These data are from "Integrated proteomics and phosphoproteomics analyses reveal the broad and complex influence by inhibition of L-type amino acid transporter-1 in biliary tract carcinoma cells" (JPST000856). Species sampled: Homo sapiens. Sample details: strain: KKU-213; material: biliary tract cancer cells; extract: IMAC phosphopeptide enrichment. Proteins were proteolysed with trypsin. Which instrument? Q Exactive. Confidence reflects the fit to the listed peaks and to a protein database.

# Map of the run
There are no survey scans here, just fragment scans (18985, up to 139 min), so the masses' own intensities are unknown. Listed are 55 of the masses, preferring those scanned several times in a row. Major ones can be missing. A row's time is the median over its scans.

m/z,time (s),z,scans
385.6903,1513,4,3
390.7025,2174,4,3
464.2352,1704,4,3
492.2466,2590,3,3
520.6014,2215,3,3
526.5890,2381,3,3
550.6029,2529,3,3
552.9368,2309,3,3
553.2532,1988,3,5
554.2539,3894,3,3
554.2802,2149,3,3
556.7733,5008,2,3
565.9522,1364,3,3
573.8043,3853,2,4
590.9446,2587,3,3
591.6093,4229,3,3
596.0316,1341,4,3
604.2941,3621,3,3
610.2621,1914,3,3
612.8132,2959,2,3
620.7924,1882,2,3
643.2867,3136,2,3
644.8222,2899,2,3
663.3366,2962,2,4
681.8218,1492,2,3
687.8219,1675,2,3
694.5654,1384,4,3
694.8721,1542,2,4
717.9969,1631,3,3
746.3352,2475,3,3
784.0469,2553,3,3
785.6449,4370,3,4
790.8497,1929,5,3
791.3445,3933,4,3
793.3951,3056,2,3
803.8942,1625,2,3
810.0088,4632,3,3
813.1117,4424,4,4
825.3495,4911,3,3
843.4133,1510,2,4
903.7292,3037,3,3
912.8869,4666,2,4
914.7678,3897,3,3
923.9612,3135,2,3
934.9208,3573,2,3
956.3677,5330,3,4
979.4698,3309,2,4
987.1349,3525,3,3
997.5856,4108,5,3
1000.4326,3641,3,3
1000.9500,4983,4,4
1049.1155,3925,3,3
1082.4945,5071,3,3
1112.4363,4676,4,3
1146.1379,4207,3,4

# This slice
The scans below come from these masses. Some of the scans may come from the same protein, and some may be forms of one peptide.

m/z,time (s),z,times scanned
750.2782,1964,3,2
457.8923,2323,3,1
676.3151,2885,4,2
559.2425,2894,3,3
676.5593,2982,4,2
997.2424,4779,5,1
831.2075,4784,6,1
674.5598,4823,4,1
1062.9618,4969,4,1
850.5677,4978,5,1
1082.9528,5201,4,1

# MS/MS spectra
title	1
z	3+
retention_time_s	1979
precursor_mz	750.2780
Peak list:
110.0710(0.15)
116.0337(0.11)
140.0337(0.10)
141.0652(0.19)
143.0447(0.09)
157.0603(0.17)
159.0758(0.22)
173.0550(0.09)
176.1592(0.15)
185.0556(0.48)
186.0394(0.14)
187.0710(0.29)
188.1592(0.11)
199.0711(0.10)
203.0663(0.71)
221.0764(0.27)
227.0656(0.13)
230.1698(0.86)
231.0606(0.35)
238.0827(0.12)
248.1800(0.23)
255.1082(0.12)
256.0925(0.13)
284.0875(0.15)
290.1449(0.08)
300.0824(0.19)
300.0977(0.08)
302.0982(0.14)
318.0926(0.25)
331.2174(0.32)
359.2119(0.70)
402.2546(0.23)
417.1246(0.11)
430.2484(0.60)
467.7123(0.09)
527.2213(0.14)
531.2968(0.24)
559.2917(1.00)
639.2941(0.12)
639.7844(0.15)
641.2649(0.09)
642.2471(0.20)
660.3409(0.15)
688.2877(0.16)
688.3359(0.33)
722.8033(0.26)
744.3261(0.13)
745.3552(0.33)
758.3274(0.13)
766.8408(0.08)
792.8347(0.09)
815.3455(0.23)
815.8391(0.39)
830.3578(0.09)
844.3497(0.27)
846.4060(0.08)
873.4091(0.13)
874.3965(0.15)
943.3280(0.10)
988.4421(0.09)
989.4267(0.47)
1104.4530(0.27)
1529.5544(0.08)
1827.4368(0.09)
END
Peak identities: 221.08 y2 +DS | 359.21 b1 +[+229.1629]-E | 430.25 b2 +A | 559.29 b3 +E | 688.34 b4 +E | 745.36 b5 +G | 874.40 b6 +E | 989.43 b7 +D | 1104.45 b8 +D | 688.29 b10^2 +RD | 203.07 y2-H2O | 318.09 y3-H2O | 722.80 b11-H3PO4^2 | 758.33 b12-H3PO4^2 | 815.35 b13-H3PO4^2 | 331.22 a1 | 402.25 a2 | 531.30 a3 | 660.34 a4 | 846.41 a6 | 159.08 int. EG-CO | 187.07 int. EG | 231.06 int. DD | 284.09 int. GED-H2O | 302.10 int. GED | 417.12 int. GEDD | 230.17 tag ion
Assignment: [+229.1629]-EAEEGEDDRDS[+79.9663]ANGEDDS (prob. 99%)

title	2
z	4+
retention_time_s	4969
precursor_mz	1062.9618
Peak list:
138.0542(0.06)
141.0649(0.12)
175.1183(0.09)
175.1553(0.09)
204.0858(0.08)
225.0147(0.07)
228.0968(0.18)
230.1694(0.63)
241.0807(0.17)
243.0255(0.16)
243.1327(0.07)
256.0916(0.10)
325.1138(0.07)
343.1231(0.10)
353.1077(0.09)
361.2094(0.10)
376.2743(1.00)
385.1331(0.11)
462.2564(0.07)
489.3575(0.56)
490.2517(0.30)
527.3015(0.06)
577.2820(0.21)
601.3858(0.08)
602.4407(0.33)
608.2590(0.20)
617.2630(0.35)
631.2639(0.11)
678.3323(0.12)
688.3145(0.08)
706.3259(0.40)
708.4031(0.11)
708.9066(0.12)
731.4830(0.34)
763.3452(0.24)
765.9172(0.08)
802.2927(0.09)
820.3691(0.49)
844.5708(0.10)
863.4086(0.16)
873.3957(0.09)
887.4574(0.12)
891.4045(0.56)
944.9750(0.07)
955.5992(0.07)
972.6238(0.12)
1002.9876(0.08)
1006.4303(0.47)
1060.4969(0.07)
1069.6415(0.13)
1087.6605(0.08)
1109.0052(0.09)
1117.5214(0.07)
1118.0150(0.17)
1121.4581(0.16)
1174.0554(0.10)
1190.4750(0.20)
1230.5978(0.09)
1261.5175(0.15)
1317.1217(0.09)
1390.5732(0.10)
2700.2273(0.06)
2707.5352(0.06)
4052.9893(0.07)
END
Peak identities: 376.27 y1 +K[+229.1629] | 489.36 y2 +I | 602.44 y3 +L | 731.48 y4 +E | 844.57 y5 +L | 972.62 y6 +Q | 1087.66 y7 +D | 708.40 y10^2 +RGD | 765.92 y11^2 +D | 887.46 y13^2 +NE | 944.98 y14^2 +D | 1117.52 y17^2 +DDD | 1174.06 y18^2 +L | 1230.60 y19^2 +L | 361.21 b1 +[+229.1629]-M | 490.25 b2 +E | 577.28 b3 +S | 706.33 b4 +E | 763.35 b5 +G | 820.37 b6 +G | 891.40 b7 +A | 1006.43 b8 +D | 1121.46 b9 +D | 955.60 y6-NH3 | 1069.64 y7-H2O | 1109.01 y17-NH3^2 | 688.31 b4-H2O | 873.40 b7-H2O | 1190.48 b10-H3PO4 | 1261.52 b11-H3PO4 | 462.26 a2 | 678.33 a4 | 863.41 a7 | 243.13 int. LE | 230.17 tag ion | 708.91 y10^2 iso1 | 1118.02 y17^2 iso1
Assignment: [+229.1629]-MESEGGADDS[+79.9663]AEEGDLLDDDDNEDRGDDQLELIK[+229.1629] (prob. 99%)

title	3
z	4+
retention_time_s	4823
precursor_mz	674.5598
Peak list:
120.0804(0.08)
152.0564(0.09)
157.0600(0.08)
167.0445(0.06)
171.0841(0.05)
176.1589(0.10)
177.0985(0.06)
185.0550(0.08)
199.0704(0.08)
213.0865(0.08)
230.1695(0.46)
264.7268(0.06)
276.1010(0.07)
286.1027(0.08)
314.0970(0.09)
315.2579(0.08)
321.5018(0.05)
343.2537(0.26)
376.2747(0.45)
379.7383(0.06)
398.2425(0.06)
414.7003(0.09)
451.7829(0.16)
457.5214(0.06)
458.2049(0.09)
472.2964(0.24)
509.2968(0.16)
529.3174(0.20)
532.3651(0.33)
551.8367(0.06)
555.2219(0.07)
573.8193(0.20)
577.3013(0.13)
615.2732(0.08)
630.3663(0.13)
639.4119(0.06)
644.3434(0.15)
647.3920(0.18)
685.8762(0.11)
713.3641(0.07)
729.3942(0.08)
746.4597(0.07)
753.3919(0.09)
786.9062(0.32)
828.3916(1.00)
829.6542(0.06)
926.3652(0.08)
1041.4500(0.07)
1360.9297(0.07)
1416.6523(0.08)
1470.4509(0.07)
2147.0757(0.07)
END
Peak identities: 376.27 y1 +K[+229.1629] | 532.37 y3 +GV | 647.39 y4 +D | 746.46 y5 +V | 451.78 y6^2 +R | 509.30 y7^2 +D | 573.82 y8^2 +E | 630.37 y9^2 +L | 343.25 b1 +[+229.1629]-L | 472.30 b2 +E | 529.32 b3 +G | 644.34 b4 +D | 926.37 b6 +S[+79.9663]D | 685.88 y10-H2O^2 | 729.39 y11-H3PO4^2 | 786.91 y12-H3PO4^2 | 713.36 b5-H3PO4 | 828.39 b6-H3PO4 | 315.26 a1 | 230.17 tag ion
Assignment: [+229.1629]-LEGDS[+79.9663]DVDS[+79.9663]ELEDRVDGVK[+229.1629] (prob. 99%)

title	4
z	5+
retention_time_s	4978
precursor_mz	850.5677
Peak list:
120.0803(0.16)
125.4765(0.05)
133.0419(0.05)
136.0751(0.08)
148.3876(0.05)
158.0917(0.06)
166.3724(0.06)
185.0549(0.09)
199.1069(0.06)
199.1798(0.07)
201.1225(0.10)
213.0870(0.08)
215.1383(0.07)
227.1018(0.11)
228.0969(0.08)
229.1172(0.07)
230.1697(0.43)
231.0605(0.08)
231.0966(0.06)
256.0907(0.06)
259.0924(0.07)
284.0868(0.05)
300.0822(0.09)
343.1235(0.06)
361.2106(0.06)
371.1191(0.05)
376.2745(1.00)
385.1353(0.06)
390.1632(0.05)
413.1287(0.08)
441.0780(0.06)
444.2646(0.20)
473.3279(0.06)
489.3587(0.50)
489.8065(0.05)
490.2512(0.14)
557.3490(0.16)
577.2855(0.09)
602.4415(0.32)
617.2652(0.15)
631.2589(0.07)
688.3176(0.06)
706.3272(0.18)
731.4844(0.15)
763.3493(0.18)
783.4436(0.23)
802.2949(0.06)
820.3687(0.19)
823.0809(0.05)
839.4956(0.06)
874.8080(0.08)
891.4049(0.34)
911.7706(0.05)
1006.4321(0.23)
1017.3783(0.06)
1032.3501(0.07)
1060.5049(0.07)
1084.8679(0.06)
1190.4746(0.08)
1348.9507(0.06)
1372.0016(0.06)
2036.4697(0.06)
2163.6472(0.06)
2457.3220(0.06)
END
Same neutral mass as scan 2, at another charge and at about the same time. Recurring here: scan 2's b5, b6, b7, b8, y1, y2, y3 and y4.
Peak identities: 376.27 y1 +K[+229.1629] | 489.36 y2 +I | 602.44 y3 +L | 731.48 y4 +E | 361.21 b1 +[+229.1629]-M | 490.25 b2 +E | 577.29 b3 +S | 706.33 b4 +E | 763.35 b5 +G | 820.37 b6 +G | 891.40 b7 +A | 1006.43 b8 +D | 688.32 b4-H2O | 1190.47 b10-H3PO4 | 201.12 int. DL-CO | 229.12 int. DL | 231.06 int. DD | 231.10 int. EE-CO | 259.09 int. EE | 230.17 tag ion
Assignment: [+229.1629]-MESEGGADDS[+79.9663]AEEGDLLDDDDNEDRGDDQLELIK[+229.1629] (prob. 90%)

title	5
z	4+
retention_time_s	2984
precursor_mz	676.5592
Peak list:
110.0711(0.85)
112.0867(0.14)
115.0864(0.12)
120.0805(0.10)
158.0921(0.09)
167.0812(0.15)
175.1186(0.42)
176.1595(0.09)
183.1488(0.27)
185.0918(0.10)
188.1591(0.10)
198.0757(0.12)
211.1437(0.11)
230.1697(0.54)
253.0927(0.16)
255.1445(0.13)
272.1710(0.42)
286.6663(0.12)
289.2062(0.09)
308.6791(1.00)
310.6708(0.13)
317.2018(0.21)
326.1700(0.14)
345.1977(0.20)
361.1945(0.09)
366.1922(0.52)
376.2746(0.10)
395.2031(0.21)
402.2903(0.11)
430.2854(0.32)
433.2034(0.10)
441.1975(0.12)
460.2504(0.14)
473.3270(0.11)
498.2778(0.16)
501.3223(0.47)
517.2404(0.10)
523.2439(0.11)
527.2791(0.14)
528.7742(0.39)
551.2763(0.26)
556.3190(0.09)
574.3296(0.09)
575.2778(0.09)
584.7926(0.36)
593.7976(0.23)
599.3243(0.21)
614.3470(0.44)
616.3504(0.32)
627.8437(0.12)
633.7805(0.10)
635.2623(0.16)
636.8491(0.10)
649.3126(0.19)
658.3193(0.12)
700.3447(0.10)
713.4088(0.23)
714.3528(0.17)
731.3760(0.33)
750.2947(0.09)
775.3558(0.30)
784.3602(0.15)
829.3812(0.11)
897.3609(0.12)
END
Peak identities: 175.12 y1 +R | 272.17 y2 +P | 616.35 y5 +TSR | 308.68 y5^2 | 317.20 b1 +[+229.1629]-S | 430.29 b2 +L | 501.32 b3 +A | 713.41 b5 +PD | 633.78 b9^2 | 158.09 y1-NH3 | 255.14 y2-NH3 | 498.28 y4-NH3 | 599.32 y5-NH3 | 527.28 b8-H3PO4^2 | 584.79 b9-H3PO4^2 | 649.31 b10-H3PO4^2 | 775.36 b12-H3PO4^2 | 289.21 a1 | 402.29 a2 | 473.33 a3 | 183.15 int. PL-CO | 211.14 int. PL | 253.09 int. HD | 326.17 int. DPL | 441.20 int. DPLD | 110.07 H immonium | 112.09 R-NH3 immonium | 230.17 tag ion
Assignment: [+229.1629]-SLAPDRS[+79.9663]DDEHDPLDNTSRPR isolated at M+1 (prob. 90%)

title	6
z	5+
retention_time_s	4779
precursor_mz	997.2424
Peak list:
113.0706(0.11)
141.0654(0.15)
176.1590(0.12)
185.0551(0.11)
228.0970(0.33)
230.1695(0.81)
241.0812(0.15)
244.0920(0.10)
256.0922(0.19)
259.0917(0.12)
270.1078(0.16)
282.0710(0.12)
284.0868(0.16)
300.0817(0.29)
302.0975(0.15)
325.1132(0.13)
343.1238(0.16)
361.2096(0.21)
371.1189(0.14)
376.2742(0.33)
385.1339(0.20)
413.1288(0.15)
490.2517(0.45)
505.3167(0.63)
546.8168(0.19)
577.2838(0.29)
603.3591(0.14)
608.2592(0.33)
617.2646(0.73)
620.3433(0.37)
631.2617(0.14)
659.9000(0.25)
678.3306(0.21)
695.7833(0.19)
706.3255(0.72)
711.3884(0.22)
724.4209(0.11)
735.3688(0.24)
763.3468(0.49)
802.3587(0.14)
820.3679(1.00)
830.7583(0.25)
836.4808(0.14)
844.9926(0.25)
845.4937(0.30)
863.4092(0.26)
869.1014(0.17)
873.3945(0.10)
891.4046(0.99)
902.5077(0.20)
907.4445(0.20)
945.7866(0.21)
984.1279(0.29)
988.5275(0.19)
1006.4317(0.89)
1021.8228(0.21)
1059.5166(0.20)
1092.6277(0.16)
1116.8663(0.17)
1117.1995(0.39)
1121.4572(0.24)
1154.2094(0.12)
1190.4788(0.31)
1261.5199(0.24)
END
Peak identities: 376.27 y1 +K[+229.1629] | 505.32 y2 +E | 620.34 y3 +D | 735.37 y4 +D | 1092.63 y5 +K[+229.1629] | 546.82 y5^2 | 603.36 y6^2 +I | 659.90 y7^2 +L | 724.42 y8^2 +E | 844.99 y10^2 +QL | 902.51 y11^2 +D | 988.53 y13^2 +GD | 711.39 y14^3 +R | 830.76 y17^3 +NED | 869.10 y18^3 +D | 907.44 y19^3 +D | 945.79 y20^3 +D | 984.13 y21^3 +D | 1021.82 y22^3 +L | 1059.52 y23^3 +L | 1116.87 y25^3 +GD | 836.48 y10-NH3^2 | 244.09 int. EGG | 302.10 int. ADD | 230.17 tag ion | 845.49 y10^2 iso1 | 1117.20 y25^3 iso1
Assignment: [+229.1629]-M[+15.9949]ES[+79.9663]EGGADDSAEEGDLLDDDDNEDRGDDQLELIK[+229.1629]DDEK[+229.1629] isolated at M+1 (prob. 80%); [+229.1629]-M[+15.9949]ES[+79.9663]EGGADDSAEEGDLLDDDDN[+0.9840]EDRGDDQLELIK[+229.1629]DDEK[+229.1629] (prob. 10%); [+229.1629]-M[+15.9949]ESEGGADDS[+79.9663]AEEGDLLDDDDNEDRGDDQLELIK[+229.1629]DDEK[+229.1629] isolated at M+1 (prob. 5%)

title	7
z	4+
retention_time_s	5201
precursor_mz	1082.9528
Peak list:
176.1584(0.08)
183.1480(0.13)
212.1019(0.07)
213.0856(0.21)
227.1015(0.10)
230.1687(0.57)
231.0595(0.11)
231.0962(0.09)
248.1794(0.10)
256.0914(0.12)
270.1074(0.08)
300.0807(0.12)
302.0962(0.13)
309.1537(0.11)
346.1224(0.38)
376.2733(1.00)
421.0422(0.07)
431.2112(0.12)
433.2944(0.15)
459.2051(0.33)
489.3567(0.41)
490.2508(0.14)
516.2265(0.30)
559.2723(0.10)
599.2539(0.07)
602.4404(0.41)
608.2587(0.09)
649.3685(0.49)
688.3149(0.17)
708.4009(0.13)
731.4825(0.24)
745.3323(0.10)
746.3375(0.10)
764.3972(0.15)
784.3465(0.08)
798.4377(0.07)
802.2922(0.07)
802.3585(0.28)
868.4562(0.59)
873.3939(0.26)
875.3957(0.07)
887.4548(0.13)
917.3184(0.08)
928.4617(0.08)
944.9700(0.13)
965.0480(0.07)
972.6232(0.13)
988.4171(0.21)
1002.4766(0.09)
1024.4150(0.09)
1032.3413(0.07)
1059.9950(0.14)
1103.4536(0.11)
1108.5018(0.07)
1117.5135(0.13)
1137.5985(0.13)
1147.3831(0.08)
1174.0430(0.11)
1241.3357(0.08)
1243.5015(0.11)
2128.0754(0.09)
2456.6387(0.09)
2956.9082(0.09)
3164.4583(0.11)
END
Against scan 2, this peptide measures about 79.96 Da heavier. Shared peaks include scan 2's y3, y4, y6, y10^2, y13^2, y14^2, y17^2 and y18^2.
Peak identities: 376.27 y1 +K[+229.1629] | 489.36 y2 +I | 602.44 y3 +L | 731.48 y4 +E | 972.62 y6 +QL | 708.40 y10^2 | 887.45 y13^2 +NED | 944.97 y14^2 +D | 1002.48 y15^2 +D | 1060.00 y16^2 +D | 1117.51 y17^2 +D | 1174.04 y18^2 +L | 490.25 b2 +[+229.1629]-ME | 1108.50 y17-H2O^2 | 559.27 b3-H3PO4 | 688.31 b4-H3PO4 | 802.36 b6-H3PO4 | 873.39 b7-H3PO4 | 988.42 b8-H3PO4 | 1103.45 b9-H3PO4 | 231.06 int. DD | 302.10 int. ADD | 230.17 tag ion
Assignment: [+229.1629]-MES[+79.9663]EGGADDS[+79.9663]AEEGDLLDDDDNEDRGDDQLELIK[+229.1629] (prob. 99%)

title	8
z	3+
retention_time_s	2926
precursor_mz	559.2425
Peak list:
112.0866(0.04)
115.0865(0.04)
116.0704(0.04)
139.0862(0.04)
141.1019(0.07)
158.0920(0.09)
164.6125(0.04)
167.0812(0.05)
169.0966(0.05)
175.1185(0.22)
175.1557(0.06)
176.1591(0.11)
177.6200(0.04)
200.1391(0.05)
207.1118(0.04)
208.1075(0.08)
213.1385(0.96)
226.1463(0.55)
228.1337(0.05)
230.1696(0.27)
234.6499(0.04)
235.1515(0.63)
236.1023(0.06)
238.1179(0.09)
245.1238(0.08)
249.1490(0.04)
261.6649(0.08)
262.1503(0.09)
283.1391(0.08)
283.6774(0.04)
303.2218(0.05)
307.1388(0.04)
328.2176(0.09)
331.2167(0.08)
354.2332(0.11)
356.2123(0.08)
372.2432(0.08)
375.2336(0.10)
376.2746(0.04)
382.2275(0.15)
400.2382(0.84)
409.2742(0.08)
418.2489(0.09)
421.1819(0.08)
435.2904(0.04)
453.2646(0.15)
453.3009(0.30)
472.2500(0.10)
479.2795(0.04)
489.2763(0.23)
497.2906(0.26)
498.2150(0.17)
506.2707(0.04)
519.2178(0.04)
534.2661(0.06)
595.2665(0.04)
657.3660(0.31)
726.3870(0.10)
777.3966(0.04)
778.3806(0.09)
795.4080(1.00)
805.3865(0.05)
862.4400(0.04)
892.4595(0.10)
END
Peak identities: 175.12 y1 +R | 262.15 y2 +S | 375.23 y3 +L | 489.28 y4 +N | 657.37 y6 +PA | 331.22 b1 +[+229.1629]-T | 498.22 b2 +S[+79.9663] | 595.27 b3 +P | 158.09 y1-NH3 | 245.12 y2-NH3 | 472.25 y4-NH3 | 726.39 y7-H3PO4 | 400.24 b2-H3PO4 | 497.29 b3-H3PO4 | 303.22 a1 | 283.14 int. PAN | 112.09 R-NH3 immonium | 230.17 tag ion
Assignment: [+229.1629]-TS[+79.9663]PPC[+57.0215]S[+79.9663]PANLSR (prob. 99%)

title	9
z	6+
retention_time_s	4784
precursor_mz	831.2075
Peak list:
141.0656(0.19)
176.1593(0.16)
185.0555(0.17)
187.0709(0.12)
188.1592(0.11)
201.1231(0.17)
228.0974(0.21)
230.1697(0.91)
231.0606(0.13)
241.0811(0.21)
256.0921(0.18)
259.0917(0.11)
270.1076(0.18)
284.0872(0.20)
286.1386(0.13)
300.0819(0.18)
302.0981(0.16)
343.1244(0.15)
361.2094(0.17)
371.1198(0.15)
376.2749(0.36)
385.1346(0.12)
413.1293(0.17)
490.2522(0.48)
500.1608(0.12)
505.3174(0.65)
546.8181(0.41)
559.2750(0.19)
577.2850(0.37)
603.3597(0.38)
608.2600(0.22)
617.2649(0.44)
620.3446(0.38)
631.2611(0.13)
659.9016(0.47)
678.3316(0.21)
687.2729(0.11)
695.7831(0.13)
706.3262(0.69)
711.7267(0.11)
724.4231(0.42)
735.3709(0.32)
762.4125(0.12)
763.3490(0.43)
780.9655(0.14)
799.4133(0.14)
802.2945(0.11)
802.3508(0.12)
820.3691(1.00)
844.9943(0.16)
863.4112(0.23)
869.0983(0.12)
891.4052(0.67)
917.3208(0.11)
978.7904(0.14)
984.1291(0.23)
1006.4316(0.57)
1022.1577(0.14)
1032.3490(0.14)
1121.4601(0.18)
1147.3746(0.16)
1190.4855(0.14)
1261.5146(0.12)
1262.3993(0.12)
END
Peak identities: 376.27 y1 +K[+229.1629] | 505.32 y2 +E | 620.34 y3 +D | 735.37 y4 +D | 546.82 y5^2 +K[+229.1629] | 603.36 y6^2 +I | 659.90 y7^2 +L | 724.42 y8^2 +E | 780.97 y9^2 +L | 844.99 y10^2 +Q | 869.10 y18^3 | 984.13 y21^3 +DDD | 802.29 b4 | 820.37 parent-CH4SO^6 | 286.14 int. GDL | 302.10 int. ADD | 230.17 tag ion
Assignment: [+229.1629]-M[+15.9949]ES[+79.9663]EGGADDSAEEGDLLDDDDNEDRGDDQLELIK[+229.1629]DDEK[+229.1629] isolated at M+1 (prob. 75%); [+229.1629]-M[+15.9949]ES[+79.9663]EGGADDSAEEGDLLDDDDN[+0.9840]EDRGDDQLELIK[+229.1629]DDEK[+229.1629] (prob. 10%); none of these (prob. 15%)

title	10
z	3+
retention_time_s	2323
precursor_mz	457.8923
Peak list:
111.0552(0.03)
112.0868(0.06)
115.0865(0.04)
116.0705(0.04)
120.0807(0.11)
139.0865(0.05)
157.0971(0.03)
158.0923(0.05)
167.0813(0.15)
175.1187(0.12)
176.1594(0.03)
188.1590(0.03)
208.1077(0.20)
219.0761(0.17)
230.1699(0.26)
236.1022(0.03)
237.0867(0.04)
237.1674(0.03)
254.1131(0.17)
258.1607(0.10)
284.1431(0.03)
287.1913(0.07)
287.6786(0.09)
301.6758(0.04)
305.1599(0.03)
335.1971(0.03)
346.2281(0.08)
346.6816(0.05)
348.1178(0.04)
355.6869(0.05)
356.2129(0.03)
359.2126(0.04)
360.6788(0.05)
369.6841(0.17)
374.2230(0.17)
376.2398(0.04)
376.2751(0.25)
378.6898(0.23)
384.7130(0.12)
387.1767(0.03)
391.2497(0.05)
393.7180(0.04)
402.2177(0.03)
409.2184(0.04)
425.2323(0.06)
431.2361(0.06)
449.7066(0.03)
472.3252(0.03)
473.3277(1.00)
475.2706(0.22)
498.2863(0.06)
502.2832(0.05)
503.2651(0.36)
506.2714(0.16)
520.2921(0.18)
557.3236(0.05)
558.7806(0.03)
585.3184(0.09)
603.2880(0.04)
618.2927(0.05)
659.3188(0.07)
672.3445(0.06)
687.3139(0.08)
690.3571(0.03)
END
Peak identities: 175.12 y1 +R | 409.22 y3 +SF | 506.27 y4 +P | 359.21 b1 +[+229.1629]-E | 258.16 b2^2 +R | 301.68 b3^2 +S | 158.09 y1-NH3 | 305.16 y2-NH3 | 672.34 y6-H3PO4 | 498.29 b2-NH3 | 585.32 b3-NH3 | 384.71 b5-H3PO4^2 | 425.23 parent-H3PO4^3 | 112.09 R-NH3 immonium | 120.08 F immonium | 230.17 tag ion
Assignment: [+229.1629]-ERSPS[+79.9663]PSFR (prob. 90%); [+229.1629]-ERS[+79.9663]PSPSFR (prob. 5%)

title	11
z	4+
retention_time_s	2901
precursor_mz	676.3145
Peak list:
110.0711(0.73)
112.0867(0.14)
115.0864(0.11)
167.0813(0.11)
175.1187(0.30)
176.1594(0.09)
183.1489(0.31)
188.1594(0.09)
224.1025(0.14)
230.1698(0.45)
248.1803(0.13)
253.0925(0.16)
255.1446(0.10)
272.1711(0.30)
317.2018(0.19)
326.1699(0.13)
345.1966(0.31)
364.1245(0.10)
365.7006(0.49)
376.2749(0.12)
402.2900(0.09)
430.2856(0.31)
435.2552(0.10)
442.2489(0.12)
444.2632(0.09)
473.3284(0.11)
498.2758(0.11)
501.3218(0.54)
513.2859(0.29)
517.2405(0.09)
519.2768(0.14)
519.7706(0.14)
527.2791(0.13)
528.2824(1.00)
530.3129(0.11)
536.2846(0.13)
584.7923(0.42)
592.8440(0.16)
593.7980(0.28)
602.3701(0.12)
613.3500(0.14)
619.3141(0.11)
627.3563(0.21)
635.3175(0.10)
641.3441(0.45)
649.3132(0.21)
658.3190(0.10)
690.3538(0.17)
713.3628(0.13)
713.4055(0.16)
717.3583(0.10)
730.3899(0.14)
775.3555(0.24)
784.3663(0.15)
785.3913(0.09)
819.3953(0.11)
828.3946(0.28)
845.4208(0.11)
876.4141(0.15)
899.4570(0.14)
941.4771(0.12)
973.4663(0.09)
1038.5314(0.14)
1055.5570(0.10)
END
Peak identities: 175.12 y1 +R | 272.17 y2 +P | 730.39 y6 | 365.70 y6^2 | 845.42 y7 +D | 1055.56 y9 +PL | 528.28 y9^2 | 317.20 b1 +[+229.1629]-S | 430.29 b2 +L | 501.32 b3 +A | 713.41 b5 +PD | 435.26 b6^2 +R | 255.14 y2-NH3 | 498.28 y4-NH3 | 713.36 y6-NH3 | 828.39 y7-NH3 | 941.48 y8-NH3 | 1038.53 y9-NH3 | 519.28 y9-H2O^2 | 519.77 y9-NH3^2 | 527.28 b8-H3PO4^2 | 584.79 b9-H3PO4^2 | 649.31 b10-H3PO4^2 | 775.36 b12-H3PO4^2 | 402.29 a2 | 473.33 a3 | 253.09 int. HD | 326.17 int. DPL | 110.07 H immonium | 112.09 R-NH3 immonium | 230.17 tag ion
Assignment: [+229.1629]-SLAPDRS[+79.9663]DDEHDPLDNTSRPR (prob. 99%)

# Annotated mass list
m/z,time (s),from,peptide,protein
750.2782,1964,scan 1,[+229.1629]-EAEEGEDDRDS[+79.9663]ANGEDDS,HNRNPC
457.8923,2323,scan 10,[+229.1629]-ERSPS[+79.9663]PSFR (site uncertain),PCYT1A
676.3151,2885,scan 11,[+229.1629]-SLAPDRS[+79.9663]DDEHDPLDNTSRPR,MYO18A
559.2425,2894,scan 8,[+229.1629]-TS[+79.9663]PPC[+57.0215]S[+79.9663]PANLSR,PCYT1A
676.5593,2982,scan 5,[+229.1629]-SLAPDRS[+79.9663]DDEHDPLDNTSRPR isolated at M+1,MYO18A
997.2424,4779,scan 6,[+229.1629]-M[+15.9949]ES[+79.9663]EGGADDSAEEGDLLDDDDNEDRGDDQLELIK[+229.1629]DDEK[+229.1629] isolated at M+1 (modification uncertain),HNRNPC
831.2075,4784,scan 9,[+229.1629]-M[+15.9949]ES[+79.9663]EGGADDSAEEGDLLDDDDNEDRGDDQLELIK[+229.1629]DDEK[+229.1629] isolated at M+1 (uncertain),HNRNPC
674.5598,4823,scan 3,[+229.1629]-LEGDS[+79.9663]DVDS[+79.9663]ELEDRVDGVK[+229.1629],MYO18A
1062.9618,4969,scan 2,[+229.1629]-MESEGGADDS[+79.9663]AEEGDLLDDDDNEDRGDDQLELIK[+229.1629],HNRNPC
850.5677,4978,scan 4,[+229.1629]-MESEGGADDS[+79.9663]AEEGDLLDDDDNEDRGDDQLELIK[+229.1629],HNRNPC
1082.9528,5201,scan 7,[+229.1629]-MES[+79.9663]EGGADDS[+79.9663]AEEGDLLDDDDNEDRGDDQLELIK[+229.1629],HNRNPC

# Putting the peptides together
- Scans 1, 2, 4, 6, 7 and 9: 3 peptides of Heterogeneous nuclear ribonucleoproteins C1/C2 (HNRNPC, P07910). These scans cover residues 251-306 of its 306 residues.
- Scans 3, 5 and 11: 2 peptides of Unconventional myosin-XVIIIa (MYO18A, Q92614). These scans cover residues 1966-1984 and 2014-2034 of its 2054 residues.
- Scans 8 and 10: 2 peptides of Choline-phosphate cytidylyltransferase A (PCYT1A, P49585). These scans cover residues 327-335 and 342-353 of its 367 residues.